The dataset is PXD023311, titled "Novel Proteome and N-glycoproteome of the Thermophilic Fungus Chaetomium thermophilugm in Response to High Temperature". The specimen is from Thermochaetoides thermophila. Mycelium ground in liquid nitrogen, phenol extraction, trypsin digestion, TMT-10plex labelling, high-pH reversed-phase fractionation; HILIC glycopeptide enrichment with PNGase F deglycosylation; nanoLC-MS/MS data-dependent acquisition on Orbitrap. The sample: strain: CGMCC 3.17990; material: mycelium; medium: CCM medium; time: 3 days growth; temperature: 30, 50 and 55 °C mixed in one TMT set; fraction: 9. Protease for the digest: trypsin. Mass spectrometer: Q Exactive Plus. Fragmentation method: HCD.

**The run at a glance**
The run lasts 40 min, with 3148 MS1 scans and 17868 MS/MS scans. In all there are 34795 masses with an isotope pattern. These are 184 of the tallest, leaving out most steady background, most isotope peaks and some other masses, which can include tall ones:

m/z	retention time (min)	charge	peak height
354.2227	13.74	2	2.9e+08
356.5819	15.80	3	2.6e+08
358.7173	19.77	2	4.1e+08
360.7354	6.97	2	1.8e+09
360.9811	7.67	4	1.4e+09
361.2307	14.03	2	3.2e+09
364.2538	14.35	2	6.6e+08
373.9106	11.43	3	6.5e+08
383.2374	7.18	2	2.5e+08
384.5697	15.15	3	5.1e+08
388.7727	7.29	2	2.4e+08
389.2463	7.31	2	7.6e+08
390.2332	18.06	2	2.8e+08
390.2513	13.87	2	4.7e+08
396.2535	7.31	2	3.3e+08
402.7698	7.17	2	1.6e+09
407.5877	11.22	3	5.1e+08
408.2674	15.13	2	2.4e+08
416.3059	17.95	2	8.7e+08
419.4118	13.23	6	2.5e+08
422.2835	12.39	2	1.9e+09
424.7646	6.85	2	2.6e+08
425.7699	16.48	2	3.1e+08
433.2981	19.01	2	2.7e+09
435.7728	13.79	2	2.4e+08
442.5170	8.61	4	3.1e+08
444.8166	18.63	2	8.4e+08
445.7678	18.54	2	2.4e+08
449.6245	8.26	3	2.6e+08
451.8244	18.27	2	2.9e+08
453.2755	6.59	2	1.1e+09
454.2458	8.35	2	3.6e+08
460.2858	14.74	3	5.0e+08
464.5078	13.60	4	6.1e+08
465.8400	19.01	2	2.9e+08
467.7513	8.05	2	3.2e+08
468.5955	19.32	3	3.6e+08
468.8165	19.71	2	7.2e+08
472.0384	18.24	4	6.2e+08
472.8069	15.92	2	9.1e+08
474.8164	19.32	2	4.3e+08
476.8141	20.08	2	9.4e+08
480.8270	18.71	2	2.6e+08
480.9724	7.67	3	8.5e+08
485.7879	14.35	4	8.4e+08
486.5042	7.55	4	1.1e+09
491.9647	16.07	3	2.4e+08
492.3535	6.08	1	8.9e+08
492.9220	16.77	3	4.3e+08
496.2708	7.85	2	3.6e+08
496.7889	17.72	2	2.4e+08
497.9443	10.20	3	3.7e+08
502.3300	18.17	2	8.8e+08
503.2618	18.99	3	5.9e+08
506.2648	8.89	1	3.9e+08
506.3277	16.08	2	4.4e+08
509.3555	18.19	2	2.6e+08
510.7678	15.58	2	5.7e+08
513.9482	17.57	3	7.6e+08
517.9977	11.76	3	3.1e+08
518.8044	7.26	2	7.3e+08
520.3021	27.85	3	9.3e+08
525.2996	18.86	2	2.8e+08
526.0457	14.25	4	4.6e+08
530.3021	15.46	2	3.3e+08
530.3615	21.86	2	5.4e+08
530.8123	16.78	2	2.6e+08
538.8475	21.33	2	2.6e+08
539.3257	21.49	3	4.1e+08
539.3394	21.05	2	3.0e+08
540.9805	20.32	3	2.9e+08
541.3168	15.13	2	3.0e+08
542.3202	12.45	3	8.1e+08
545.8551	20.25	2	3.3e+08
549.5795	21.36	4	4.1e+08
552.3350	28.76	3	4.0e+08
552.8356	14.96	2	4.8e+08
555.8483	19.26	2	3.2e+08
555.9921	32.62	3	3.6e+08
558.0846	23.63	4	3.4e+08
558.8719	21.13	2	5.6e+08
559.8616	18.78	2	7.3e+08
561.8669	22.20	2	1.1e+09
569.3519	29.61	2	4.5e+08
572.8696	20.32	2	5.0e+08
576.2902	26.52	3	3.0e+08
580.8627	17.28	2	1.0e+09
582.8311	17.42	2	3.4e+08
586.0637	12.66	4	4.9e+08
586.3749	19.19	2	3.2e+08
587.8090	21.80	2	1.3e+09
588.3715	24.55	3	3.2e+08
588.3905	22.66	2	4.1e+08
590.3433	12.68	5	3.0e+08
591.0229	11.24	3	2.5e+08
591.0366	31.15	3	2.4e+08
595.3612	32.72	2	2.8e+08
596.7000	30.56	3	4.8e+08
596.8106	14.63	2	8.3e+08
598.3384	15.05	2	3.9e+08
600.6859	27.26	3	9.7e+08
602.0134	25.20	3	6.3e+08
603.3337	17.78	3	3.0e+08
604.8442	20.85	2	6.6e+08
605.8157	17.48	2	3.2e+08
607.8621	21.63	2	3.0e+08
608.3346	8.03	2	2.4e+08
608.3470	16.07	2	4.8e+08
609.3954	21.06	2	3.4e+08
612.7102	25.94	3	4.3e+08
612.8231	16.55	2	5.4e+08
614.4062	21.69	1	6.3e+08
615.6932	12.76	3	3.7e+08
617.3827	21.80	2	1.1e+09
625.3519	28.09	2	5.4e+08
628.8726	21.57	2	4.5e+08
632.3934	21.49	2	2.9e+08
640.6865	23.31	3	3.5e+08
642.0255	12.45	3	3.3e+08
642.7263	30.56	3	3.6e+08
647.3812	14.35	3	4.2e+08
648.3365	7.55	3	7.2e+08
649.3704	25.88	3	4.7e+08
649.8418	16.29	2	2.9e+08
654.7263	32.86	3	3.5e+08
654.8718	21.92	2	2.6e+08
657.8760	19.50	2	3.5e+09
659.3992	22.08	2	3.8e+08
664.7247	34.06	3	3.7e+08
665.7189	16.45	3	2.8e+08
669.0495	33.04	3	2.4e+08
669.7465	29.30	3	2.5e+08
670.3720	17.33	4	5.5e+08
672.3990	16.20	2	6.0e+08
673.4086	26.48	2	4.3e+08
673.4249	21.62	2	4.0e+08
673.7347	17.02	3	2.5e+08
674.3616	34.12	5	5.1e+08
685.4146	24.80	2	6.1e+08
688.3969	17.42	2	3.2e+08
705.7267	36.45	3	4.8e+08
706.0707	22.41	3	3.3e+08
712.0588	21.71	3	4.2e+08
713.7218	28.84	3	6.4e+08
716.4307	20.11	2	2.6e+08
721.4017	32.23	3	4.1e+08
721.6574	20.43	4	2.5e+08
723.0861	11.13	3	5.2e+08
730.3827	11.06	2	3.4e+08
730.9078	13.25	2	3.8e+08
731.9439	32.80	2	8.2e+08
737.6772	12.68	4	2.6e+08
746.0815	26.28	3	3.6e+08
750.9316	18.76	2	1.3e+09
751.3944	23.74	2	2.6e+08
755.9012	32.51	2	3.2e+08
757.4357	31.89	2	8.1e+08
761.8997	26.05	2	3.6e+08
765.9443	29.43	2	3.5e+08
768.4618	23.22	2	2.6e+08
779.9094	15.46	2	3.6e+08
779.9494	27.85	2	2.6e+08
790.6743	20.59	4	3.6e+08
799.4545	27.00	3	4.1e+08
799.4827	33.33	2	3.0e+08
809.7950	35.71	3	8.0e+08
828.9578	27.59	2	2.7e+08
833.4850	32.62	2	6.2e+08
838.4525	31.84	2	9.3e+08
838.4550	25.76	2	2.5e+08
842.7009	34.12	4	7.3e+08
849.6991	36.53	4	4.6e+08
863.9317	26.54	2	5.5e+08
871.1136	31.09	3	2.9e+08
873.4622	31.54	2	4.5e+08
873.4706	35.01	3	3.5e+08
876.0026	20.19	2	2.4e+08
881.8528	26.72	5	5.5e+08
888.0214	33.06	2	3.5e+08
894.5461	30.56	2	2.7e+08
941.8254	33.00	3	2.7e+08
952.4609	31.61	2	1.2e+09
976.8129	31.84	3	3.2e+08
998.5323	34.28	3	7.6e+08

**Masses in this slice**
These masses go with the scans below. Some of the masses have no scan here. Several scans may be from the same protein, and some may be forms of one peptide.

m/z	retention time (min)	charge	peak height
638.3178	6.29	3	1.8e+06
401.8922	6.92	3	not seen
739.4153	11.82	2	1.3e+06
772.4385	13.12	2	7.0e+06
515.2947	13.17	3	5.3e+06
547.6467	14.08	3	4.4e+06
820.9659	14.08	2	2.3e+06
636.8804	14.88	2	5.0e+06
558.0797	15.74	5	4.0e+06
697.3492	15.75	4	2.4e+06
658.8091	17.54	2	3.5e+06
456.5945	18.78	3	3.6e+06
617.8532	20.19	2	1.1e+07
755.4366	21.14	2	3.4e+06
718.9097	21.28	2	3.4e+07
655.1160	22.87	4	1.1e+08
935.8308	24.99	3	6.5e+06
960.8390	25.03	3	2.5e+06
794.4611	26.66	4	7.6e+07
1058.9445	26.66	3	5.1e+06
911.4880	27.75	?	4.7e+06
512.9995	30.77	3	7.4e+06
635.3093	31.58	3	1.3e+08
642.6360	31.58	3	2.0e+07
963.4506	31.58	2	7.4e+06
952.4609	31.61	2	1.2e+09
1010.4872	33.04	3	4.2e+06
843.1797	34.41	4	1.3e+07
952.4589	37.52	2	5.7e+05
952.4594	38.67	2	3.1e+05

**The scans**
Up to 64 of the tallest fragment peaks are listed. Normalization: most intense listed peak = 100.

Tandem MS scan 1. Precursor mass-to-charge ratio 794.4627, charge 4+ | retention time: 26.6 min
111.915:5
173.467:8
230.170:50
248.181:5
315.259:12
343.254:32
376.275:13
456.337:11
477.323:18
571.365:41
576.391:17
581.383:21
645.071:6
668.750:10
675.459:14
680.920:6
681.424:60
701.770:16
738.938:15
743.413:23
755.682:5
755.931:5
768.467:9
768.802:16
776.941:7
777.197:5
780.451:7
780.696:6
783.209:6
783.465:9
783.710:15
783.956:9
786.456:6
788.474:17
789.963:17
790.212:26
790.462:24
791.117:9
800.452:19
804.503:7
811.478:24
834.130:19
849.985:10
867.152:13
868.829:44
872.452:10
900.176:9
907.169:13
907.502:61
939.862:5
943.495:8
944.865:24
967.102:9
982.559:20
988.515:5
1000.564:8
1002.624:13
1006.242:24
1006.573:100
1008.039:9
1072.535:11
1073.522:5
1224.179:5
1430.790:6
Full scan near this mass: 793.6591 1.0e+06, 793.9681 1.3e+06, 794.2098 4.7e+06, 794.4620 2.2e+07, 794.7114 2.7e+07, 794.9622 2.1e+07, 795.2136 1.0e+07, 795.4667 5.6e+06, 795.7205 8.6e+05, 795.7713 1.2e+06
Candidate: [TMT6plex]-IIDGDEAEVAK[TMT6plex]VDAEK[TMT6plex]EVVTK[TMT6plex]
Match probability: 0.99
Source protein: Major facilitator superfamily (MFS) profile domain-containing protein (CTHT_0057310, G0SCI1, Chaetomium thermophilum)
Interpreted peaks: intact tag (230.170) | a1 (315.259) | b1 (343.254) | y1 (376.275) | b2 (456.337) | y2 (477.323) | b3 (571.365) | y3 (576.391) | y6²⁺ (581.383) | y11³⁺ (645.071) | y12³⁺ (668.750) | y4 (675.459) | y8²⁺ (681.424) | y13³⁺ (701.770) | y9²⁺ (738.938) | b5 (743.413) | y15³⁺ (768.467) | y15³⁺ 13C (768.802) | y10²⁺ (788.474) | p-H2O⁴⁺ (789.963) | p-NH3⁴⁺ (790.212) | p-NH3⁴⁺ 13C (790.462) | b16³⁺ (791.117) | b11²⁺ (800.452) | y5 (804.503) | y16³⁺ (811.478) | b17³⁺ (834.130) | b12²⁺ (849.985) | b18³⁺ (867.152) | y18³⁺ (868.829) | b6 (872.452) | b19³⁺ (900.176) | y19³⁺ (907.169) | b13²⁺ (907.502) | b7 (943.495) | y20³⁺ (944.865) | y11²⁺ (967.102) | y12²⁺ (1002.624) | b8 (1072.535)

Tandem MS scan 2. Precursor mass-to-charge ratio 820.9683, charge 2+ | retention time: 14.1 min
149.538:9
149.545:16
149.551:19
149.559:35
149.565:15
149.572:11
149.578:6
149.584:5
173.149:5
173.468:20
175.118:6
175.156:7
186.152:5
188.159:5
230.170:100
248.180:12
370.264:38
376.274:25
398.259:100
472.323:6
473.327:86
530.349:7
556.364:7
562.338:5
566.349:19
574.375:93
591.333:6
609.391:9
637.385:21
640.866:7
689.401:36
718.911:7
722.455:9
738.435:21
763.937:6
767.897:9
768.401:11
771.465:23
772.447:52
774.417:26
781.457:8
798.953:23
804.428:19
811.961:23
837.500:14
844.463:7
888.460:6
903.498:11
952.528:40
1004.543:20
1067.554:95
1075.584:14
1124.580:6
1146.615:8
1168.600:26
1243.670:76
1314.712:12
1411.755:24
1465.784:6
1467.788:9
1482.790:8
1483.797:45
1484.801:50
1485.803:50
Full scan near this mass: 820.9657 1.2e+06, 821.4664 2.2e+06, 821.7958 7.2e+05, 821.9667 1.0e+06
Candidate: [TMT6plex]-PAPAATVDDTPK[TMT6plex]
Match probability: 0.99
Source protein: Major facilitator superfamily (MFS) profile domain-containing protein (CTHT_0057310, G0SCI1, Chaetomium thermophilum)
Interpreted peaks: intact tag (230.170) | a2 (370.264) | y1 (376.274) | b2 (398.259) | y2 (473.327) | y3-H2O (556.364) | b4 (566.349) | y3 (574.375) | a5 (609.391) | b5 (637.385) | y4 (689.401) | b6 (738.435) | y5 (804.428) | p-H2O²⁺ (811.961) | b7 (837.500) | y6 (903.498) | b8 (952.528) | y7 (1004.543) | b9 (1067.554) | y8 (1075.584) | y9 (1146.615) | b10 (1168.600) | y10 (1243.670) | y11 (1314.712)

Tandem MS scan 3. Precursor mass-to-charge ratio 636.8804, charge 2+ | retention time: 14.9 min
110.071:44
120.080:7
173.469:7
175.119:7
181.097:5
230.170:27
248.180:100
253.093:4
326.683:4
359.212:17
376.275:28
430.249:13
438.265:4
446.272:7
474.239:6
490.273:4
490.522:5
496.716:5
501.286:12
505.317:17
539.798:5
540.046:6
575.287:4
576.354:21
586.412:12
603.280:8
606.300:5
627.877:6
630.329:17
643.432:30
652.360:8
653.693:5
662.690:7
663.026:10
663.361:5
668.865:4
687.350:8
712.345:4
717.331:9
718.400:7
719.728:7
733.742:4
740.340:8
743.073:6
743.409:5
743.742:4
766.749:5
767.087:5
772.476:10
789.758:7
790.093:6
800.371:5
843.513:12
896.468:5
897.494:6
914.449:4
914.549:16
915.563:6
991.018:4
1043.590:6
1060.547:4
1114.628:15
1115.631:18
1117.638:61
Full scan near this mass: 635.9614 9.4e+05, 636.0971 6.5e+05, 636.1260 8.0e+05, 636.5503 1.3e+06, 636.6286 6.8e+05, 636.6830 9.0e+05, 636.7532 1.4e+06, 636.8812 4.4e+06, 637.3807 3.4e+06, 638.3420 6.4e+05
Candidate: [TMT6plex]-EAAEGPLK[TMT6plex]
Match probability: 0.99
Source protein: Glyceraldehyde-3-phosphate dehydrogenase (CTHT_0004880, G0RXZ8, Chaetomium thermophilum)
Interpreted peaks: intact tag (230.170) | b1 (359.212) | y1 (376.275) | b2 (430.249) | b3 (501.286) | y3 (586.412) | p-H2O²⁺ (627.877) | b4 (630.329) | y4 (643.432) | b5 (687.350) | y5 (772.476) | y6 (843.513) | b7 (897.494) | y7 (914.549)

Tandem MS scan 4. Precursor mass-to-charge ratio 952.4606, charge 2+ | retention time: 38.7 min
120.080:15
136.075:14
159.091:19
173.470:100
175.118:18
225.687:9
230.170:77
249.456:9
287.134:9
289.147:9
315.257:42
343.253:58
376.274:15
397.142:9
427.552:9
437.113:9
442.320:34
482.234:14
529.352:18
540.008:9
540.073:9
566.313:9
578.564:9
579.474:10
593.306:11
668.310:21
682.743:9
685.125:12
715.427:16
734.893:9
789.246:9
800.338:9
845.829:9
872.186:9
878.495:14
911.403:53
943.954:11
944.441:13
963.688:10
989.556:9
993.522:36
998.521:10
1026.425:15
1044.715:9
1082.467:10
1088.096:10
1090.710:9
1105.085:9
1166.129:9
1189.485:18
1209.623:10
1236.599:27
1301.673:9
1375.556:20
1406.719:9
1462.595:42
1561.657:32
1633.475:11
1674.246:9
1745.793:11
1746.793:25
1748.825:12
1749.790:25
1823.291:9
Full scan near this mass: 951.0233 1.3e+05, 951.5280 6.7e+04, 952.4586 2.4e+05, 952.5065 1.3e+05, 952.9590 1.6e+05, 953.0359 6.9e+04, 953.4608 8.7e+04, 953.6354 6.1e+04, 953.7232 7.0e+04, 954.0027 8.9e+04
Candidate: [TMT6plex]-LVSWYDNEWGYSR
Match probability: 0.99
Source protein: Glyceraldehyde-3-phosphate dehydrogenase (CTHT_0004880, G0RXZ8, Chaetomium thermophilum)
Interpreted peaks: Imm-Y (136.075) | Imm-W (159.091) | y1 (175.118) | intact tag (230.170) | a1 (315.257) | b1 (343.253) | b2 (442.320) | y4 (482.234) | b3 (529.352) | y5 (668.310) | b4 (715.427) | b5 (878.495) | y7 (911.403) | p-NH3²⁺ (943.954) | b6 (993.522) | y8 (1026.425) | y9 (1189.485) | b8 (1236.599) | y10 (1375.556) | y11 (1462.595) | y12 (1561.657)

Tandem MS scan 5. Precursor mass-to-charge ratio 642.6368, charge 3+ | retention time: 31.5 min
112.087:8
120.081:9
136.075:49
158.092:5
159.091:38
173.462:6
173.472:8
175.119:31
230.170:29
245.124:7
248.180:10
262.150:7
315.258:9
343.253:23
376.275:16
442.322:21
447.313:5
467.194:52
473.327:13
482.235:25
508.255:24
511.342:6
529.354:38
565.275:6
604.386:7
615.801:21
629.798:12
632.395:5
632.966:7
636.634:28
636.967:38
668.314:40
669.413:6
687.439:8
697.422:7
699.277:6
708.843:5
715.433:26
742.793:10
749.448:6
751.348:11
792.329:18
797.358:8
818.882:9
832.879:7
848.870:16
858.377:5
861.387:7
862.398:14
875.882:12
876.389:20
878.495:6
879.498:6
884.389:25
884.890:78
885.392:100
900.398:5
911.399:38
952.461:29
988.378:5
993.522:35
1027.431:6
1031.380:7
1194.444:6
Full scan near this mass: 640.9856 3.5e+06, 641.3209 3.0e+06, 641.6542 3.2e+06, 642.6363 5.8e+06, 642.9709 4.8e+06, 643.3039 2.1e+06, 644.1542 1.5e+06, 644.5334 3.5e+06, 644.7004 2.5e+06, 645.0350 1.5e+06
Against scan 4, the neutral mass is about 21.98 Da heavier. The peaks in common include scan 4's b2, b3, b4, b5, y1, y4, y5 and y7.
Candidate: [TMT6plex]-LVSWYDNEWGYSR, carrying a sodium ion in place of a proton (+21.982 Da) at an undetermined site
Match probability: 0.90
Source protein: Glyceraldehyde-3-phosphate dehydrogenase (CTHT_0004880, G0RXZ8, Chaetomium thermophilum)
Interpreted peaks: Imm-R-NH3 (112.087) | Imm-Y (136.075) | y1-NH3 (158.092) | Imm-W (159.091) | y1 (175.119) | intact tag (230.170) | y2-NH3 (245.124) | y2 (262.150) | a1 (315.258) | b1 (343.253) | b2 (442.322) | y4 (482.235) | b3-H2O (511.342) | b3 (529.354) | p-H2O³⁺ (636.634) | p-NH3³⁺ (636.967) | y5 (668.314) | a4 (687.439) | b4-H2O (697.422) | y10²⁺ (699.277) | b4 (715.433) | y11²⁺ (742.793) | y12²⁺ (792.329) | y6 (797.358) | b5 (878.495) | b5 13C (879.498) | y7 (911.399) | y8-NH3 (1031.380) | y9-NH3 (1194.444)

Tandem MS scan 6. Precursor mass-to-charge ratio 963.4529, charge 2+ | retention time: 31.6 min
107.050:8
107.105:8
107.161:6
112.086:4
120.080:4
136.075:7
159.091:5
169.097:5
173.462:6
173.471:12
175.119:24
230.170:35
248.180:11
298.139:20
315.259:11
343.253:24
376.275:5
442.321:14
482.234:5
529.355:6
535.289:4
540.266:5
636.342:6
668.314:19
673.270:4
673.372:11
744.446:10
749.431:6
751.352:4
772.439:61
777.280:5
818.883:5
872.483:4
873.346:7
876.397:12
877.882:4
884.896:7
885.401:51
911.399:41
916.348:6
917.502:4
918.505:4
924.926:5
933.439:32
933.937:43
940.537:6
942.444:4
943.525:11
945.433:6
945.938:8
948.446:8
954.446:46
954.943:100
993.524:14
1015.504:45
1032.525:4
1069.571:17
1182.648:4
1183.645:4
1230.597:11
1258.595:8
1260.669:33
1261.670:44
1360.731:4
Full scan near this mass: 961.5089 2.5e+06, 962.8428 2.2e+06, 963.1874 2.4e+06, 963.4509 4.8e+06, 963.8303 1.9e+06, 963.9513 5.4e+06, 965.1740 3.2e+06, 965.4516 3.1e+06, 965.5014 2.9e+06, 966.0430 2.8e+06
Same neutral mass as scan 5, at another charge and at about the same time. Shared peaks include that scan's b1, b2, b3, y1, y4, y5 and y7.
Candidate: [TMT6plex]-LVSWYDNEWGYSR + a sodium ion in place of a proton (+21.982 Da) (site open)
Match probability: 0.90
Source protein: Glyceraldehyde-3-phosphate dehydrogenase (CTHT_0004880, G0RXZ8, Chaetomium thermophilum)
Interpreted peaks: Imm-R-NH3 (112.086) | Imm-Y (136.075) | Imm-W (159.091) | y1 (175.119) | intact tag (230.170) | a1 (315.259) | b1 (343.253) | b2 (442.321) | y4 (482.234) | b3 (529.355) | y5 (668.314) | y7 (911.399) | p-H2O²⁺ (954.446) | p-NH3²⁺ (954.943) | b6 (1015.504) | a8 (1230.597) | b8 (1258.595)

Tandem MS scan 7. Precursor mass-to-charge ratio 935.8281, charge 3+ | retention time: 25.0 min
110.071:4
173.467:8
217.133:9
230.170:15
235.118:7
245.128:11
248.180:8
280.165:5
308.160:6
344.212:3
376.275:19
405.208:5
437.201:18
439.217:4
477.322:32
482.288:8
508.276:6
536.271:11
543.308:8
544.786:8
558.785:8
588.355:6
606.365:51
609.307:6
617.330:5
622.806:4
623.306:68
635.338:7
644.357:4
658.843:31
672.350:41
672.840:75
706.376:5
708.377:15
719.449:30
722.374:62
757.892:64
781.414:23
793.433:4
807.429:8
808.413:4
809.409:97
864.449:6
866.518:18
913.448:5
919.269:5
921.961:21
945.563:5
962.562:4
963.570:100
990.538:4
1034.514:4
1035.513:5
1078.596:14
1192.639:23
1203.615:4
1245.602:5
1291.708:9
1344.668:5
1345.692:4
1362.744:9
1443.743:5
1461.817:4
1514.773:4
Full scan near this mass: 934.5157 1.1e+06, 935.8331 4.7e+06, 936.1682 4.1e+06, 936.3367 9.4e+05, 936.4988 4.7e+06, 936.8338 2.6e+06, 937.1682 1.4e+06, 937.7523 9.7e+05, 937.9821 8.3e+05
Candidate: [TMT6plex]-NAQEHPE[Dehydrated]VEVVAVNDPFIETK[TMT6plex]
Match probability: 0.45
Other candidates: [TMT6plex]-NAQEHPEVE[Dehydrated]VVAVNDPFIETK[TMT6plex], probability 0.35
Source protein: Glyceraldehyde-3-phosphate dehydrogenase (CTHT_0004880, G0RXZ8, Chaetomium thermophilum), if the peptide is right
Interpreted peaks (best match): Imm-H (110.071) | int PF-CO (217.133) | intact tag (230.170) | int HP (235.118) | int PF (245.128) | int PE[Dehydrated]V (308.160) | b1 (344.212) | y1 (376.275) | b5²⁺ (405.208) | int PE[Dehydrated]VE (437.201) | int E[Dehydrated]VEV (439.217) | y2 (477.322) | y6²⁺ (482.288) | int PE[Dehydrated]VEV (536.271) | b3 (543.308) | b8²⁺ (558.785) | y3-H2O (588.355) | y3 (606.365) | b9²⁺ (623.306) | int PE[Dehydrated]VEVV (635.338) | a4 (644.357) | b4 (672.350) | b10²⁺ (672.840) | y4 (719.449) | b11²⁺ (722.374) | b12²⁺ (757.892) | a5 (781.414) | b13²⁺ (807.429) | b5 (809.409) | b14²⁺ (864.449) | y5 (866.518) | b15-NH3²⁺ (913.448) | b15²⁺ (921.961) | y6-H2O (945.563) | y6 (963.570) | b17-NH3²⁺ (1035.513) | y7 (1078.596) | y8 (1192.639) | b9 (1245.602) | y9 (1291.708) | b10 (1344.668) | y10 (1362.744) | b11 (1443.743) | y11 (1461.817) | b12 (1514.773)

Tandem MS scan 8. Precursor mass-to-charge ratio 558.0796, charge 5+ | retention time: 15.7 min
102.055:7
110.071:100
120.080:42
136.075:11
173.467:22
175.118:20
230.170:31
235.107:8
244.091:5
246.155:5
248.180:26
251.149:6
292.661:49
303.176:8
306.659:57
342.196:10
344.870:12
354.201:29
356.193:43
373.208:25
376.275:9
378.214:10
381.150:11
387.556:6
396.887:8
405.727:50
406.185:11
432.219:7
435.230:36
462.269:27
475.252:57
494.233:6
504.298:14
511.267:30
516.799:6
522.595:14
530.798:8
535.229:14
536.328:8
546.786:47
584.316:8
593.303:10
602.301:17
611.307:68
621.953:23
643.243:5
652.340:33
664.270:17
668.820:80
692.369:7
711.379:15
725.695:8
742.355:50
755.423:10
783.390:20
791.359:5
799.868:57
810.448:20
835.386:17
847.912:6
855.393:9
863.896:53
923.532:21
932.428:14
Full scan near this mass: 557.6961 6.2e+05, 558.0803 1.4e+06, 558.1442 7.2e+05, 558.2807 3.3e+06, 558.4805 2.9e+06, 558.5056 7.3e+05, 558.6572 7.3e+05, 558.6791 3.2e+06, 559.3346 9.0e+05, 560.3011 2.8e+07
Candidate: [TMT6plex]-MGGHVVLHGADFDEAK[TMT6plex]EEC[Carbamidomethyl]AR
Match probability: 0.99
Source protein: Threonine dehydratase (CTHT_0048140, G0SAX5, Chaetomium thermophilum)
Interpreted peaks: Imm-E (102.055) | Imm-H (110.071) | Imm-F (120.080) | y1 (175.118) | intact tag (230.170) | int GAD (244.091) | y2 (246.155) | int LH (251.149) | b4²⁺ (306.659) | b8³⁺ (354.201) | b5²⁺ (356.193) | b9³⁺ (373.208) | int HGAD (381.150) | b10³⁺ (396.887) | b6²⁺ (405.727) | y3 (406.185) | b11³⁺ (435.230) | b7²⁺ (462.269) | b3 (475.252) | y6²⁺ (511.267) | b13³⁺ (522.595) | b8²⁺ (530.798) | y4 (535.229) | y7²⁺ (546.786) | y8-H2O²⁺ (602.301) | y8²⁺ (611.307) | y14³⁺ (621.953) | b11²⁺ (652.340) | y5 (664.270) | y9²⁺ (668.820) | b5 (711.379) | y17³⁺ (725.695) | y10²⁺ (742.355) | b13²⁺ (783.390) | y11-NH3²⁺ (791.359) | y11²⁺ (799.868) | b6 (810.448) | y12²⁺ (835.386) | b14²⁺ (847.912) | y13²⁺ (863.896) | b7 (923.532) | y14²⁺ (932.428)

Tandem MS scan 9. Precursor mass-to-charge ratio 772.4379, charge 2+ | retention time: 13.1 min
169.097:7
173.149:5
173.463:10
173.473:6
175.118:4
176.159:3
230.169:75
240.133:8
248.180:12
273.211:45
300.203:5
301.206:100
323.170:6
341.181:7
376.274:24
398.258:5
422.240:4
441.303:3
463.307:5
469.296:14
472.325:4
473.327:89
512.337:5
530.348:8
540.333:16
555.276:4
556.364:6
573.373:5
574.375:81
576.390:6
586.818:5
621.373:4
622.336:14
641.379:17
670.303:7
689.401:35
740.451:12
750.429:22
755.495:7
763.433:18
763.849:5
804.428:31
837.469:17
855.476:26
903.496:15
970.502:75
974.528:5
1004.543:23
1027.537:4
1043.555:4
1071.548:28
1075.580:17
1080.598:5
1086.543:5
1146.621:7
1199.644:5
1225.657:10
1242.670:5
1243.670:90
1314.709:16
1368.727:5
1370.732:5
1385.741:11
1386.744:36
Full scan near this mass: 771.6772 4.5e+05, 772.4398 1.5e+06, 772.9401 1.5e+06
Against scan 2, this peptide measures about 97.06 Da lighter. Recurring here: scan 2's y3, y4, y5, y6, y7, y8, y9 and y10. Shifted by that mass: that scan's b2 to 301.206 (b1 here), b4 to 469.296 (b3 here), b5 to 540.333 (b4 here), b6 to 641.379 (b5 here), b7 to 740.451 (b6 here).
Candidate: [TMT6plex]-APAATVDDTPK[TMT6plex]
Match probability: 0.99
Source protein: Major facilitator superfamily (MFS) profile domain-containing protein (CTHT_0057310, G0SCI1, Chaetomium thermophilum)
Interpreted peaks: int PA (169.097) | intact tag (230.169) | int PAA (240.133) | a1 (273.211) | b1 (301.206) | int PAAT (341.181) | y1 (376.274) | b2 (398.258) | a3 (441.303) | b3 (469.296) | y2 (473.327) | a4 (512.337) | b4 (540.333) | int PAATVD (555.276) | y3-H2O (556.364) | y3 (574.375) | y10²⁺ (622.336) | b5 (641.379) | y4 (689.401) | b6 (740.451) | p-H2O²⁺ (763.433) | y5 (804.428) | b7-H2O (837.469) | b7 (855.476) | y6 (903.496) | b8 (970.502) | y7 (1004.543) | a9 (1043.555) | b9 (1071.548) | y8 (1075.580) | y9 (1146.621) | y10-H2O (1225.657) | y10 (1243.670)

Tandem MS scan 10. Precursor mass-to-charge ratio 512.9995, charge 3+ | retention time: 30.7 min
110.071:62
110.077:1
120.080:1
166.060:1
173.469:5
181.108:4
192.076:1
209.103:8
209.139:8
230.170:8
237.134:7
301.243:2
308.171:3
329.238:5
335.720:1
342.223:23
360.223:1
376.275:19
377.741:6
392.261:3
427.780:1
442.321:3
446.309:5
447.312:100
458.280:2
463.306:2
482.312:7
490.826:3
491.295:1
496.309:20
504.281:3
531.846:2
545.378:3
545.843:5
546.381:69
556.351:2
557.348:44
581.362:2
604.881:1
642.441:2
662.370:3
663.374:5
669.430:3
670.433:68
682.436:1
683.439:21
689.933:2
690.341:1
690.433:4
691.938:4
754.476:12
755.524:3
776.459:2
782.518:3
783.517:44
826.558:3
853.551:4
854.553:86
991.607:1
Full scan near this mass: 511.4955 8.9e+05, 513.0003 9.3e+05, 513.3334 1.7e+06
Candidate: [TMT6plex]-VLDLIAHVAK[TMT6plex]
Match probability: 0.99
Source protein: Glyceraldehyde-3-phosphate dehydrogenase (CTHT_0004880, G0RXZ8, Chaetomium thermophilum)
Interpreted peaks: Imm-H (110.071) | int AH-CO (181.108) | int AH (209.103) | int HV-CO (209.139) | intact tag (230.170) | int HV (237.134) | a1 (301.243) | int AHV (308.171) | b1 (329.238) | y4²⁺ (342.223) | y1 (376.275) | y5²⁺ (377.741) | b2 (442.321) | y2 (447.312) | y7-NH3²⁺ (482.312) | y7²⁺ (490.826) | b7²⁺ (496.309) | b8²⁺ (545.843) | y3 (546.381) | b3 (557.348) | b9²⁺ (581.362) | y9²⁺ (604.881) | a4 (642.441) | b4 (670.433) | y4 (683.439) | y5 (754.476) | a5 (755.524) | b5 (783.517) | a6 (826.558) | b6 (854.553) | b7 (991.607)

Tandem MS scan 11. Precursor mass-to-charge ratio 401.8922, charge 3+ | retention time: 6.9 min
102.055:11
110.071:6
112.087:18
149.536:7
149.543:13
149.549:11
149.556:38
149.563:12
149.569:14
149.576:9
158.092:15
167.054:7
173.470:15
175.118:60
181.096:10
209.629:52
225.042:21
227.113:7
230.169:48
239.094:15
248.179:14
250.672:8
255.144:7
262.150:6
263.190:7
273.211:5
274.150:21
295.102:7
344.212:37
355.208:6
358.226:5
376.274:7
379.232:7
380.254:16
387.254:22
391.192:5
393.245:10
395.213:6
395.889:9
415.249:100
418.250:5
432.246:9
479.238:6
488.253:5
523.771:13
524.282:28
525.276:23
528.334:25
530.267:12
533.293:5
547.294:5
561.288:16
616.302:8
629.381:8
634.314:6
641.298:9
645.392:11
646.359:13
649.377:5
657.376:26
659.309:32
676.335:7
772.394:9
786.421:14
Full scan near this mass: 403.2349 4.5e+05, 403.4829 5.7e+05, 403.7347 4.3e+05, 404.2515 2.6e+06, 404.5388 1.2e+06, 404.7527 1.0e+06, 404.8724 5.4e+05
Candidate: [TMT6plex]-NAIEESRR
Match probability: 0.99
Source protein: Translation initiation factor (CTHT_0065560, G0SG98, Chaetomium thermophilum)
Interpreted peaks: Imm-E (102.055) | Imm-R-NH3 (112.087) | y1-NH3 (158.092) | y1 (175.118) | y3²⁺ (209.629) | intact tag (230.169) | y4²⁺ (274.150) | b1 (344.212) | a2 (387.254) | y6²⁺ (395.213) | p-H2O³⁺ (395.889) | b2 (415.249) | y3 (418.250) | b3 (528.334) | y4-NH3 (530.267) | y4 (547.294) | a4 (629.381) | b4 (657.376) | y5-NH3 (659.309) | y5 (676.335) | y6-NH3 (772.394) | b5 (786.421)

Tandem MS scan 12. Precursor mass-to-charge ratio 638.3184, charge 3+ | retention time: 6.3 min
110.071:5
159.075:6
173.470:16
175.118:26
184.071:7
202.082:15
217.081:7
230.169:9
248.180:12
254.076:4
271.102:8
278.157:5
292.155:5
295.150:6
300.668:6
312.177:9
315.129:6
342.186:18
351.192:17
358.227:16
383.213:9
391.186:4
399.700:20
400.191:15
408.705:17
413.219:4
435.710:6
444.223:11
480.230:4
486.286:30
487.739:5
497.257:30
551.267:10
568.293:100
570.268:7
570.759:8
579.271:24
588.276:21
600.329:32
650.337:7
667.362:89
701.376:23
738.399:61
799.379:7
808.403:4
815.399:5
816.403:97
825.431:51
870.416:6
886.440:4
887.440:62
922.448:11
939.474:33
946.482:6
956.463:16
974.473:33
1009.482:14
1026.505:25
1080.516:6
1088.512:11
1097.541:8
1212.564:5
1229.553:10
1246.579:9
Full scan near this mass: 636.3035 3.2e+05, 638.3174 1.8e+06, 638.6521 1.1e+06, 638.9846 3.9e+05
Candidate: [TMT6plex]-QQNTDASNSAVANAHR
Match probability: 0.99
Source protein: Chromatin modification-related protein (CTHT_0006750, G0RYH9, Chaetomium thermophilum)
Interpreted peaks: Imm-H (110.071) | int AS (159.075) | y1 (175.118) | int SN-H2O (184.071) | int SN (202.082) | int TD (217.081) | intact tag (230.169) | y2-NH3 (295.150) | y2 (312.177) | b1 (358.227) | y3 (383.213) | y8²⁺ (413.219) | y4-NH3 (480.230) | b2 (486.286) | y4 (497.257) | y5-NH3 (551.267) | y5 (568.293) | b3 (600.329) | y6-NH3 (650.337) | y6 (667.362) | b4 (701.376) | y7 (738.399) | b5-NH3 (799.379) | y8-NH3 (808.403) | b5 (816.403) | y8 (825.431) | b6-NH3 (870.416) | b6 (887.440) | y9-NH3 (922.448) | y9 (939.474) | a7 (946.482) | b7-H2O (956.463) | b7 (974.473) | y10-NH3 (1009.482) | y10 (1026.505) | y11-NH3 (1080.516) | b8 (1088.512) | y11 (1097.541) | y12 (1212.564) | b10-NH3 (1229.553) | b10 (1246.579)

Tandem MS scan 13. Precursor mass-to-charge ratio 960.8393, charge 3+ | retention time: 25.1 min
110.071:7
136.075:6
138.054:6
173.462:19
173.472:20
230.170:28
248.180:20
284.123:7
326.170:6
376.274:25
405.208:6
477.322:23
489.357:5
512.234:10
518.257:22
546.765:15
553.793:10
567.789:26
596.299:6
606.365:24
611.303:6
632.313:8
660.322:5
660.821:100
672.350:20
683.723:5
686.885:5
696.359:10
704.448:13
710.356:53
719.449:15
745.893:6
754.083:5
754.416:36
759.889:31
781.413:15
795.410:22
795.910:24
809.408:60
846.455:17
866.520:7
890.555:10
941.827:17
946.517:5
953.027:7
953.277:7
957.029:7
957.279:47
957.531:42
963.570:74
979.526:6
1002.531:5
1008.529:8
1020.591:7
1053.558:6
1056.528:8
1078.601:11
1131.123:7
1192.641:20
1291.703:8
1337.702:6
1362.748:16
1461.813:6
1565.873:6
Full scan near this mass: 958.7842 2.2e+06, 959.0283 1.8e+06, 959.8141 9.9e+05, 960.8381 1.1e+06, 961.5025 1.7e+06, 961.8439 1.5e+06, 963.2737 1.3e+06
Candidate: [TMT6plex]-NAQEHPEVE[Carbamidomethyl]VVAVNDPFIETK[TMT6plex]
Match probability: 0.40
Other candidates: [TMT6plex]-NAQEHPE[Carbamidomethyl]VEVVAVNDPFIETK[TMT6plex], probability 0.35
Source protein: Glyceraldehyde-3-phosphate dehydrogenase (CTHT_0004880, G0RXZ8, Chaetomium thermophilum), if the peptide is right
Interpreted peaks (best match): Imm-H (110.071) | intact tag (230.170) | int PEV (326.170) | y1 (376.274) | b5²⁺ (405.208) | y2 (477.322) | int PEVE[Carbamidomethyl] (512.234) | b7²⁺ (518.257) | b8²⁺ (567.789) | y3 (606.365) | int PEVE[Carbamidomethyl]V (611.303) | b9²⁺ (660.821) | b4 (672.350) | b10²⁺ (710.356) | y4 (719.449) | b11²⁺ (759.889) | a5 (781.413) | b12²⁺ (795.410) | b12²⁺ 13C (795.910) | b5 (809.408) | y5 (866.520) | y6 (963.570) | y15-NH3²⁺ (979.526) | y7 (1078.601) | y8 (1192.641) | y9 (1291.703) | y10 (1362.748) | y11 (1461.813)

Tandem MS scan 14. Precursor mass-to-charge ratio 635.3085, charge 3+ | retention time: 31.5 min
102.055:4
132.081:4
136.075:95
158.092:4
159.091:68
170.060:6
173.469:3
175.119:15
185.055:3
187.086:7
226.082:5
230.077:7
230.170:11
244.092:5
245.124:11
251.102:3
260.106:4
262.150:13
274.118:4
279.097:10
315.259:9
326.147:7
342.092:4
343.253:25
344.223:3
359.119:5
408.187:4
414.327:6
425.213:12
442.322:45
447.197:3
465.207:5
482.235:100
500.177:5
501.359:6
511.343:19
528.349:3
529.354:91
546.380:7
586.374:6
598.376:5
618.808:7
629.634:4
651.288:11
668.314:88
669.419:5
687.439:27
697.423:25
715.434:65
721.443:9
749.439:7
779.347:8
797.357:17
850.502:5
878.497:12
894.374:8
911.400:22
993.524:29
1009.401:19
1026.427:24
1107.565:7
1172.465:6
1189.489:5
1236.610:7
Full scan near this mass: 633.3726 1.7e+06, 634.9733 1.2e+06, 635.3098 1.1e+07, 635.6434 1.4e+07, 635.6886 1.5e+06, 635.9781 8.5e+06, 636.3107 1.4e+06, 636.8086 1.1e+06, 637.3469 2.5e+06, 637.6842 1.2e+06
Same neutral mass as scan 4, in a different charge state, but 7 min earlier. Shared peaks include that scan's b6, b8, y1, y4, y5, y7, y8 and y9.
Candidate: [TMT6plex]-LVSWYDNEWGYSR
Match probability: 0.99
Source protein: Glyceraldehyde-3-phosphate dehydrogenase (CTHT_0004880, G0RXZ8, Chaetomium thermophilum)
Interpreted peaks: Imm-E (102.055) | Imm-Y (136.075) | y1-NH3 (158.092) | Imm-W (159.091) | y1 (175.119) | int NE-H2O (226.082) | int DN (230.077) | intact tag (230.170) | int NE (244.092) | y2-NH3 (245.124) | int YS (251.102) | y2 (262.150) | int SW (274.118) | int YD (279.097) | a1 (315.259) | y5-NH3²⁺ (326.147) | b1 (343.253) | int DNE (359.119) | y3-NH3 (408.187) | a2 (414.327) | y3 (425.213) | b2 (442.322) | y7-H2O²⁺ (447.197) | y4-NH3 (465.207) | y4 (482.235) | a3 (501.359) | b3-H2O (511.343) | b3 (529.354) | p-NH3³⁺ (629.634) | y5-NH3 (651.288) | y5 (668.314) | a4 (687.439) | b4-H2O (697.423) | b4 (715.434) | y6-H2O (779.347) | y6 (797.357) | a5 (850.502) | b5 (878.497) | y7-NH3 (894.374) | y7 (911.400) | b6 (993.524) | y8-NH3 (1009.401) | y8 (1026.427) | b7 (1107.565) | y9-NH3 (1172.465) | y9 (1189.489) | b8 (1236.610)

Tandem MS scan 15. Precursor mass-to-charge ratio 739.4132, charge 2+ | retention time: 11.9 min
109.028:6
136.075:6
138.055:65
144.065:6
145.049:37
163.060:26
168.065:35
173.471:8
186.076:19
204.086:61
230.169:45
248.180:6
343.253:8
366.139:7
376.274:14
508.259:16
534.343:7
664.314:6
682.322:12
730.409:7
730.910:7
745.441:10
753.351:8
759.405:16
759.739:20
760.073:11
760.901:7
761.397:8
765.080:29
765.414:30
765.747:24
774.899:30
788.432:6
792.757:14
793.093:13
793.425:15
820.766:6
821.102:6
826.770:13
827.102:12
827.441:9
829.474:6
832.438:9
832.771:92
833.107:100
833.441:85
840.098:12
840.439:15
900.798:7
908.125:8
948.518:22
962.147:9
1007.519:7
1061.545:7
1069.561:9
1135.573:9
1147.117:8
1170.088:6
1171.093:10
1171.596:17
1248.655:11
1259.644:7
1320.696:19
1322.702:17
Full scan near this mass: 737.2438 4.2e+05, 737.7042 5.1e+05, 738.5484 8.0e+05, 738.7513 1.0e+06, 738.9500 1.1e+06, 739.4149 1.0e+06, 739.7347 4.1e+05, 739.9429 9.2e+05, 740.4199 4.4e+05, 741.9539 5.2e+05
Candidate: [TMT6plex]-LQSTEGQEK[TMT6plex]
Match probability: 0.90
Source protein: Putative kinesin family protein (CTHT_0004430, G0RZW3, Chaetomium thermophilum)
Interpreted peaks: intact tag (230.169) | b1 (343.253) | y1 (376.274) | p-H2O²⁺ (730.409) | p-H2O²⁺ 13C (730.910) | b5 (788.432) | b6-H2O (827.441) | y7 (1007.519) | y8 (1135.573)

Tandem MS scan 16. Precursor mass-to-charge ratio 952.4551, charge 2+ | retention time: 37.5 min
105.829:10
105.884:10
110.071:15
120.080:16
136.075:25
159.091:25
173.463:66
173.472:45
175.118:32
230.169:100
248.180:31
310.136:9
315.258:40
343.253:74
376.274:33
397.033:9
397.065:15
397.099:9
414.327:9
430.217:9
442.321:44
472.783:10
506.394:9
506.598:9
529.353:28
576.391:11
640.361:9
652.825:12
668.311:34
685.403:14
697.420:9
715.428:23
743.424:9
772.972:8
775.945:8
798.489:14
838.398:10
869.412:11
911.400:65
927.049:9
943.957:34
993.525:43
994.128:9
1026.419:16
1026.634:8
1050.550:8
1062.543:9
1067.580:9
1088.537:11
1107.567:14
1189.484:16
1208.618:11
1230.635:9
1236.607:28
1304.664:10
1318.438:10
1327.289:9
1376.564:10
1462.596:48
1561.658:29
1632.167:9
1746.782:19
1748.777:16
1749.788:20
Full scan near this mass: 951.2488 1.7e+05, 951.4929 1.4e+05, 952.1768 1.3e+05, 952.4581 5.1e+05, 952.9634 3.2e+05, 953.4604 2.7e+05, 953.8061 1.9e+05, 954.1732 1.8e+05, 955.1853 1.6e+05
The same neutral mass as scan 14, at another charge, but 6 min later. The peaks in common include that scan's b6, b7, b8, y1, y5, y7, y8 and y9.
Candidate: [TMT6plex]-LVSWYDNEWGYSR
Match probability: 0.90
Source protein: Glyceraldehyde-3-phosphate dehydrogenase (CTHT_0004880, G0RXZ8, Chaetomium thermophilum)
Interpreted peaks: Imm-Y (136.075) | Imm-W (159.091) | y1 (175.118) | intact tag (230.169) | a1 (315.258) | b1 (343.253) | a2 (414.327) | b2 (442.321) | b3 (529.353) | y5 (668.311) | b4-H2O (697.420) | b4 (715.428) | y7 (911.400) | p-NH3²⁺ (943.957) | b6 (993.525) | y8 (1026.419) | b7 (1107.567) | y9 (1189.484) | a8 (1208.618) | b8 (1236.607) | y11 (1462.596) | y12 (1561.658)

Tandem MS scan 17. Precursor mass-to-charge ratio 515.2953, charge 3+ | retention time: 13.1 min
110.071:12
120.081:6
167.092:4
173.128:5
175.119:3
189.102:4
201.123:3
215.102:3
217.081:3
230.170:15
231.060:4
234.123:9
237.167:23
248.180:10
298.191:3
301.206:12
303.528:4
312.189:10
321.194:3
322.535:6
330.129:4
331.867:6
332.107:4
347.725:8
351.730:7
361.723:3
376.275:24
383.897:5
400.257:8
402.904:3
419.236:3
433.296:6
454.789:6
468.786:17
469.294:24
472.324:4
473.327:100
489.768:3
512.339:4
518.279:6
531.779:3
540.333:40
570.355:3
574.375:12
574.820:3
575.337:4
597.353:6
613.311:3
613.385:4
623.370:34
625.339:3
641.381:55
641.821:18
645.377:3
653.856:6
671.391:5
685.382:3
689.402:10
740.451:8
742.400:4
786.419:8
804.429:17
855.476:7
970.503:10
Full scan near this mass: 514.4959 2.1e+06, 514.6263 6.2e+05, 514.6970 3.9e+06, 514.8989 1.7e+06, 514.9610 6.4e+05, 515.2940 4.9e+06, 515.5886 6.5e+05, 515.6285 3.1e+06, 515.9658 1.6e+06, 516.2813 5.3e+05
The same neutral mass as scan 9, at another charge and at about the same time. The peaks in common include scan 9's b6, b7, b8, y1, y2, y3, y4 and y5.
Candidate: [TMT6plex]-APAATVDDTPK[TMT6plex]
Match probability: 0.99
Source protein: Major facilitator superfamily (MFS) profile domain-containing protein (CTHT_0057310, G0SCI1, Chaetomium thermophilum)
Interpreted peaks: int TV-CO (173.128) | int TV (201.123) | int VD (215.102) | int DT (217.081) | intact tag (230.170) | int DD (231.060) | y2²⁺ (237.167) | b1 (301.206) | int VDD (330.129) | int DDT (332.107) | y1 (376.275) | b3 (469.294) | y2 (473.327) | a4 (512.339) | b4 (540.333) | y3 (574.375) | a5 (613.385) | b5-H2O (623.370) | b5 (641.381) | y4-H2O (671.391) | y4 (689.402) | b6 (740.451) | y5-H2O (786.419) | y5 (804.429) | b7 (855.476) | b8 (970.503)

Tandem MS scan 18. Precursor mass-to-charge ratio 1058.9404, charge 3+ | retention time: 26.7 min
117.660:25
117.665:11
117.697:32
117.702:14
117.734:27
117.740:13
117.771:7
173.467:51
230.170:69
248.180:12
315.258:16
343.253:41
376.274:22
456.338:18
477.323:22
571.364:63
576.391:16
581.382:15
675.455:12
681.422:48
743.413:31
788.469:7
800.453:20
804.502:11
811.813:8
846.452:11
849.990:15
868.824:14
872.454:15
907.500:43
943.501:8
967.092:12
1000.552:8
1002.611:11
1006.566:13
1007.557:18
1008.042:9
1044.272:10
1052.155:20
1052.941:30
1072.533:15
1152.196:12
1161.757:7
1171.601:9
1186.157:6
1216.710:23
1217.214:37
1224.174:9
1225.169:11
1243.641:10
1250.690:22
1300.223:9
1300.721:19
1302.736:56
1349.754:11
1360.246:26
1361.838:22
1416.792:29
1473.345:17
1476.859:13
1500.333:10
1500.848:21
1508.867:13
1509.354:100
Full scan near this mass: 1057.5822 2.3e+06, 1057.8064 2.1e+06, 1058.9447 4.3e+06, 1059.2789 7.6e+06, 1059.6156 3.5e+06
Same neutral mass as scan 1, in a different charge state and at about the same time. The peaks in common include scan 1's y4, y5, y6²⁺, y8²⁺, y10²⁺, y11²⁺, y12²⁺ and y18³⁺.
Candidate: [TMT6plex]-IIDGDEAEVAK[TMT6plex]VDAEK[TMT6plex]EVVTK[TMT6plex]
Match probability: 0.99
Source protein: Major facilitator superfamily (MFS) profile domain-containing protein (CTHT_0057310, G0SCI1, Chaetomium thermophilum)
Interpreted peaks: intact tag (230.170) | a1 (315.258) | b1 (343.253) | y1 (376.274) | b2 (456.338) | y2 (477.323) | b3 (571.364) | y3 (576.391) | y6²⁺ (581.382) | y4 (675.455) | y8²⁺ (681.422) | b5 (743.413) | y10²⁺ (788.469) | b11²⁺ (800.453) | y5 (804.502) | b12²⁺ (849.990) | y18³⁺ (868.824) | b6 (872.454) | b13²⁺ (907.500) | y11²⁺ (967.092) | y12²⁺ (1002.611) | y13²⁺ (1052.155) | p-H2O³⁺ (1052.941) | b8 (1072.533) | y15²⁺ (1152.196) | y6 (1161.757) | b9 (1171.601) | b16²⁺ (1186.157) | y16²⁺ (1216.710) | y16²⁺ 13C (1217.214) | b17²⁺ (1250.690) | b18²⁺ (1300.223) | b18²⁺ 13C (1300.721) | y18²⁺ (1302.736) | b19²⁺ (1349.754) | y19²⁺ (1360.246) | y8 (1361.838) | y20²⁺ (1416.792) | y9 (1476.859)

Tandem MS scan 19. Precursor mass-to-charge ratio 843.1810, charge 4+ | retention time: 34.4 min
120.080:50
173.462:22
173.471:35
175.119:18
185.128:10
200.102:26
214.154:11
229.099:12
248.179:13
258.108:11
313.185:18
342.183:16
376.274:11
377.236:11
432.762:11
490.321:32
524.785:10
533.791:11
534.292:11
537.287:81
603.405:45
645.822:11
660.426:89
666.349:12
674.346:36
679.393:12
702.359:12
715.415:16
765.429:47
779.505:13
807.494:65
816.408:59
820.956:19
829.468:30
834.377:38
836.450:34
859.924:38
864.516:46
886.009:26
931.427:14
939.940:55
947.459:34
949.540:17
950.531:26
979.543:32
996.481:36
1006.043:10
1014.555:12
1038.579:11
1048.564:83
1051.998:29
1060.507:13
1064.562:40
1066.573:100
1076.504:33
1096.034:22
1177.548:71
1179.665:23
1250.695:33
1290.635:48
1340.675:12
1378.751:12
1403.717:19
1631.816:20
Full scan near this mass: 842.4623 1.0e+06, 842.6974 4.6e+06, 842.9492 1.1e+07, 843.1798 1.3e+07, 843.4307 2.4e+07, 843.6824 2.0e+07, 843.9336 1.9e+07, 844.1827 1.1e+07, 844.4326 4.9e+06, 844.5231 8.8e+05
Candidate: [TMT6plex]-FLLGFGN[Deamidated]SLAQIC[Carbamidomethyl]SPMLLTELC[Carbamidomethyl]HPQHR
Match probability: 0.99
Source protein: Major facilitator superfamily (MFS) profile domain-containing protein (CTHT_0057310, G0SCI1, Chaetomium thermophilum)
Interpreted peaks: Imm-F (120.080) | y1 (175.119) | int LA (185.128) | int AQ (200.102) | int PM (229.099) | int LAQ (313.185) | int PML (342.183) | b1 (377.236) | b2 (490.321) | y4 (537.287) | b3 (603.405) | y10²⁺ (645.822) | b4 (660.426) | y5 (674.346) | y11²⁺ (702.359) | a5 (779.505) | b5 (807.494) | y13²⁺ (816.408) | y6 (834.377) | y14²⁺ (859.924) | b6 (864.516) | y15-NH3²⁺ (931.427) | y15²⁺ (939.940) | y7 (947.459) | b7 (979.543) | y16²⁺ (996.481) | a8 (1038.579) | b8-H2O (1048.564) | y17-NH3²⁺ (1051.998) | y17²⁺ (1060.507) | b8 (1066.573) | y8 (1076.504) | y18²⁺ (1096.034) | y9 (1177.548) | b9 (1179.665) | b10 (1250.695) | y10 (1290.635) | b11 (1378.751) | y11 (1403.717) | y13 (1631.816)

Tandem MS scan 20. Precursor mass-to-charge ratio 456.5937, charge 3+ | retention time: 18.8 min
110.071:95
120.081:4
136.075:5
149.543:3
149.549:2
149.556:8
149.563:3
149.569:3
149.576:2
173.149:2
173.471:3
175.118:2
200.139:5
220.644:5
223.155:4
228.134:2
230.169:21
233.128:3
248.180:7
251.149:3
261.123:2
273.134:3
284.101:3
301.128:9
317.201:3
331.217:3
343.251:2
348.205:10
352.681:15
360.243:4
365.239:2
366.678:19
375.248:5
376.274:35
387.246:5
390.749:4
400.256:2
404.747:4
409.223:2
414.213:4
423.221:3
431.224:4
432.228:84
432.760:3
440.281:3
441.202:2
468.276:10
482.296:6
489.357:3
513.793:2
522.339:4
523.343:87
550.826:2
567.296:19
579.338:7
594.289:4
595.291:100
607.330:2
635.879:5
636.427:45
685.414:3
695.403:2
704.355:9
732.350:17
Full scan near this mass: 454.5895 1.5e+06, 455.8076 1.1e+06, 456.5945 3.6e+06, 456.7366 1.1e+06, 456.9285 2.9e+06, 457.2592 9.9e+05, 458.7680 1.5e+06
Candidate: [TMT6plex]-SDYHLFK[TMT6plex]
Match probability: 0.99
Source protein: Translation initiation factor (CTHT_0065560, G0SG98, Chaetomium thermophilum)
Interpreted peaks: Imm-H (110.071) | Imm-F (120.081) | Imm-Y (136.075) | int HL-CO (223.155) | intact tag (230.169) | int HL (251.149) | int YH-CO (273.134) | int YH (301.128) | b1 (317.201) | b4²⁺ (366.678) | y1 (376.274) | y4²⁺ (387.246) | b2-H2O (414.213) | b5²⁺ (423.221) | b2 (432.228) | y2 (523.343) | a3 (567.296) | b3 (595.291) | y3 (636.427) | a4 (704.355) | b4 (732.350)

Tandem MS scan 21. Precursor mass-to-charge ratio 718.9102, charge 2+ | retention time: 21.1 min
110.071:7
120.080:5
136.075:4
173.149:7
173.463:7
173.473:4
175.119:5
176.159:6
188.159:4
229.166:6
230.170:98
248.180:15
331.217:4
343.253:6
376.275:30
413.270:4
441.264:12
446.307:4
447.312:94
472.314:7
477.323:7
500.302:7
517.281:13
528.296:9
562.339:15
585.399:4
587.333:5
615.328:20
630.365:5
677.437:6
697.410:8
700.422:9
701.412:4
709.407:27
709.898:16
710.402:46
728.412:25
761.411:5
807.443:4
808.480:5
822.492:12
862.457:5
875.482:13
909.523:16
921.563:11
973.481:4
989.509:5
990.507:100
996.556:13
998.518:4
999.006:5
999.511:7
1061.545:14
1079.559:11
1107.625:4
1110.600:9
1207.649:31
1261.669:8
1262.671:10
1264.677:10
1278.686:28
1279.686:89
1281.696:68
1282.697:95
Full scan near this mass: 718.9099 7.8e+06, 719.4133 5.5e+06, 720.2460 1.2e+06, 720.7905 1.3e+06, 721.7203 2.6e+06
Candidate: [TMT6plex]-PNSSIFDAK[TMT6plex]
Match probability: 0.99
Source protein: Glyceraldehyde-3-phosphate dehydrogenase (CTHT_0004880, G0RXZ8, Chaetomium thermophilum)
Interpreted peaks: Imm-F (120.080) | intact tag (230.170) | y1 (376.275) | a2 (413.270) | b2 (441.264) | y2 (447.312) | a3 (500.302) | b3 (528.296) | y3 (562.339) | a4 (587.333) | b4 (615.328) | a5 (700.422) | y4 (709.407) | p-H2O²⁺ (709.898) | p-NH3²⁺ (710.402) | b5 (728.412) | y5 (822.492) | b6 (875.482) | y6 (909.523) | b7-NH3 (973.481) | b7 (990.507) | y7 (996.556) | b8 (1061.545) | y8 (1110.600)

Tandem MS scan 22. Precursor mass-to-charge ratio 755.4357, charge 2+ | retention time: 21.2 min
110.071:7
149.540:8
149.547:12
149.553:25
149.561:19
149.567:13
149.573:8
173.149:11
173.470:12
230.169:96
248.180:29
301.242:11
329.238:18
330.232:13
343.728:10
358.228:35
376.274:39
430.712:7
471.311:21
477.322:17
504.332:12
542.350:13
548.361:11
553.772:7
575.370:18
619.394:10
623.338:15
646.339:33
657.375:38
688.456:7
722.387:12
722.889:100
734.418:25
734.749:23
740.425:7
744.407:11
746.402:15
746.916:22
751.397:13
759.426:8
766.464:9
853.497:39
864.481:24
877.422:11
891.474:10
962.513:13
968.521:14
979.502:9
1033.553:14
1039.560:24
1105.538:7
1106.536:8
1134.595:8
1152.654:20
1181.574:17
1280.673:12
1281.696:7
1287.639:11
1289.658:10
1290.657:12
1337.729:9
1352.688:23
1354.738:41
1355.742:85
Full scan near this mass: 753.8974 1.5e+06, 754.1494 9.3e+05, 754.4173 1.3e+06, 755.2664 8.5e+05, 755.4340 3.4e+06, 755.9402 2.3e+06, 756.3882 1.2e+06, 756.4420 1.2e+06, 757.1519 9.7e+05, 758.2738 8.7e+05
Candidate: [TMT6plex]-QLADSFAATK[TMT6plex]
Match probability: 0.99
Source protein: FAD-binding domain-containing protein (CTHT_0037310, G0S7X3, Chaetomium thermophilum)
Interpreted peaks: intact tag (230.169) | a1 (330.232) | b1 (358.228) | y1 (376.274) | b2 (471.311) | y2 (477.322) | b3 (542.350) | y3 (548.361) | y4 (619.394) | b4 (657.375) | b5 (744.407) | p-NH3²⁺ (746.916) | y5 (766.464) | y6 (853.497) | b6 (891.474) | b7 (962.513) | y7 (968.521) | b8 (1033.553) | y8 (1039.560) | b9 (1134.595) | y9 (1152.654)

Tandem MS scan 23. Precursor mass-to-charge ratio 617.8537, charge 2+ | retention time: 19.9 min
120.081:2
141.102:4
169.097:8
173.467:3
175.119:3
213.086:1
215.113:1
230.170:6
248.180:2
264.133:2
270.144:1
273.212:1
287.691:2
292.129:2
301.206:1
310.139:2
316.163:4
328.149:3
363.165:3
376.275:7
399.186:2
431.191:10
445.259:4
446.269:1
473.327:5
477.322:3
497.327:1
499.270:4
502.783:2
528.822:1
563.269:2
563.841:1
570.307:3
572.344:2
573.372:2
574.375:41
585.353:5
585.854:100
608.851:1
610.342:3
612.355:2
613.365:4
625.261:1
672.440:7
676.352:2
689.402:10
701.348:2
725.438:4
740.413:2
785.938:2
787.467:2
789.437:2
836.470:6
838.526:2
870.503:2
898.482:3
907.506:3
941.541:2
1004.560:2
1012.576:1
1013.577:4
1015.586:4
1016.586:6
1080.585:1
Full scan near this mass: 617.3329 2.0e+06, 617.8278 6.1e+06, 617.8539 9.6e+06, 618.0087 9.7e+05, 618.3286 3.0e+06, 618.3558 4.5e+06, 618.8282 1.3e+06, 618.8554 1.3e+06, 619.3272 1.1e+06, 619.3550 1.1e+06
Candidate: [TMT6plex]-AM[Oxidation]DLILTGR
Match probability: 0.90
Source protein: Probable enoyl-CoA hydratase, mitochondrial (CTHT_0070770, G0SFG9, Chaetomium thermophilum)
Interpreted peaks: y1 (175.119) | y2-NH3 (215.113) | intact tag (230.170) | a1 (273.212) | b1 (301.206) | y3-NH3 (316.163) | y4 (446.269) | b3-CH4SO (499.270) | b3 (563.269) | p-CH4SO²⁺ (585.854) | p-H2O²⁺ (608.851) | b4-CH4SO (612.355) | y6 (672.440) | b4 (676.352) | b5-CH4SO (725.438) | y7 (787.467) | b5 (789.437) | b6-CH4SO (838.526) | y8-CH4SO (870.503)

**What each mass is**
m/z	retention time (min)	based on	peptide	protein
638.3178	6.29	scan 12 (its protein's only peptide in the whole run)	[TMT6plex]-QQNTDASNSAVANAHR	Chromatin modification-related protein (G0RYH9) (rests on one peptide)
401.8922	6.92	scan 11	[TMT6plex]-NAIEESRR	Translation initiation factor (G0SG98)
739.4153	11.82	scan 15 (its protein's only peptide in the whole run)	[TMT6plex]-LQSTEGQEK[TMT6plex]	Putative kinesin family protein (G0RZW3) (rests on one peptide)
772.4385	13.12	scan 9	[TMT6plex]-APAATVDDTPK[TMT6plex]	Major facilitator superfamily (MFS) profile domain-containing protein (G0SCI1)
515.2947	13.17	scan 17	[TMT6plex]-APAATVDDTPK[TMT6plex]	Major facilitator superfamily (MFS) profile domain-containing protein (G0SCI1)
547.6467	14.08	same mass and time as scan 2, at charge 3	[TMT6plex]-PAPAATVDDTPK[TMT6plex]	Major facilitator superfamily (MFS) profile domain-containing protein (G0SCI1)
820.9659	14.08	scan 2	[TMT6plex]-PAPAATVDDTPK[TMT6plex]	Major facilitator superfamily (MFS) profile domain-containing protein (G0SCI1)
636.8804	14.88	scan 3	[TMT6plex]-EAAEGPLK[TMT6plex]	Glyceraldehyde-3-phosphate dehydrogenase (G0RXZ8)
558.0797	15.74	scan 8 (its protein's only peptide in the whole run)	[TMT6plex]-MGGHVVLHGADFDEAK[TMT6plex]EEC[Carbamidomethyl]AR	Threonine dehydratase (G0SAX5) (rests on one peptide)
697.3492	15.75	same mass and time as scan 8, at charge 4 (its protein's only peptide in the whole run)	[TMT6plex]-MGGHVVLHGADFDEAK[TMT6plex]EEC[Carbamidomethyl]AR	Threonine dehydratase (G0SAX5) (rests on one peptide)
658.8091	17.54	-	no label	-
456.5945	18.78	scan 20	[TMT6plex]-SDYHLFK[TMT6plex]	Translation initiation factor (G0SG98)
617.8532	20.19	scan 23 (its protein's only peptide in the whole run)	[TMT6plex]-AM[Oxidation]DLILTGR	Probable enoyl-CoA hydratase, mitochondrial (G0SFG9) (rests on one peptide)
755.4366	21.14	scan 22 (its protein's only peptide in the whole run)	[TMT6plex]-QLADSFAATK[TMT6plex]	FAD-binding domain-containing protein (G0S7X3) (rests on one peptide)
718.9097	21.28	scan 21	[TMT6plex]-PNSSIFDAK[TMT6plex]	Glyceraldehyde-3-phosphate dehydrogenase (G0RXZ8)
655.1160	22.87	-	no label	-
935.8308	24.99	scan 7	[TMT6plex]-NAQEHPE[Dehydrated]VEVVAVNDPFIETK[TMT6plex] (only a guess)	Glyceraldehyde-3-phosphate dehydrogenase (G0RXZ8), if the peptide is right
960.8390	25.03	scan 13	[TMT6plex]-NAQEHPEVE[Carbamidomethyl]VVAVNDPFIETK[TMT6plex] (only a guess)	Glyceraldehyde-3-phosphate dehydrogenase (G0RXZ8), if the peptide is right
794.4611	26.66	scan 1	[TMT6plex]-IIDGDEAEVAK[TMT6plex]VDAEK[TMT6plex]EVVTK[TMT6plex]	Major facilitator superfamily (MFS) profile domain-containing protein (G0SCI1)
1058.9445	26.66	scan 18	[TMT6plex]-IIDGDEAEVAK[TMT6plex]VDAEK[TMT6plex]EVVTK[TMT6plex]	Major facilitator superfamily (MFS) profile domain-containing protein (G0SCI1)
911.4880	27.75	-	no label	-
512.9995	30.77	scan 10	[TMT6plex]-VLDLIAHVAK[TMT6plex]	Glyceraldehyde-3-phosphate dehydrogenase (G0RXZ8)
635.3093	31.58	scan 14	[TMT6plex]-LVSWYDNEWGYSR	Glyceraldehyde-3-phosphate dehydrogenase (G0RXZ8)
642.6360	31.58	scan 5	[TMT6plex]-LVSWYDNEWGYSR with a sodium ion in place of a proton (+21.982 Da); the site is not settled	Glyceraldehyde-3-phosphate dehydrogenase (G0RXZ8)
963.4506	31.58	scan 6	[TMT6plex]-LVSWYDNEWGYSR + a sodium ion in place of a proton (+21.982 Da) (site open)	Glyceraldehyde-3-phosphate dehydrogenase (G0RXZ8)
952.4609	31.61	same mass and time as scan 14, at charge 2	[TMT6plex]-LVSWYDNEWGYSR	Glyceraldehyde-3-phosphate dehydrogenase (G0RXZ8)
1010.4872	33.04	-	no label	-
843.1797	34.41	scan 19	[TMT6plex]-FLLGFGN[Deamidated]SLAQIC[Carbamidomethyl]SPMLLTELC[Carbamidomethyl]HPQHR	Major facilitator superfamily (MFS) profile domain-containing protein (G0SCI1)
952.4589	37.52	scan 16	[TMT6plex]-LVSWYDNEWGYSR	Glyceraldehyde-3-phosphate dehydrogenase (G0RXZ8)
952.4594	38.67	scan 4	[TMT6plex]-LVSWYDNEWGYSR	Glyceraldehyde-3-phosphate dehydrogenase (G0RXZ8)

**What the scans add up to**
- Scans 1, 2, 9, 17, 18 and 19: 4 peptides of Major facilitator superfamily (MFS) profile domain-containing protein (CTHT_0057310, G0SCI1, Chaetomium thermophilum). These scans cover residues 8-19, 135-161 and 488-508 of its 512 residues.
- Scans 3, 4, 5, 6, 10, 14, 16 and 21: 4 peptides of Glyceraldehyde-3-phosphate dehydrogenase (CTHT_0004880, G0RXZ8, Chaetomium thermophilum). These scans cover residues 263-270, 289-297, 309-321 and 323-332 of its 338 residues. Scans 7 and 13 may belong here too.
- Scans 11 and 20: 2 peptides of Translation initiation factor (CTHT_0065560, G0SG98, Chaetomium thermophilum). These scans cover residues 232-238 and 345-352 of its 401 residues.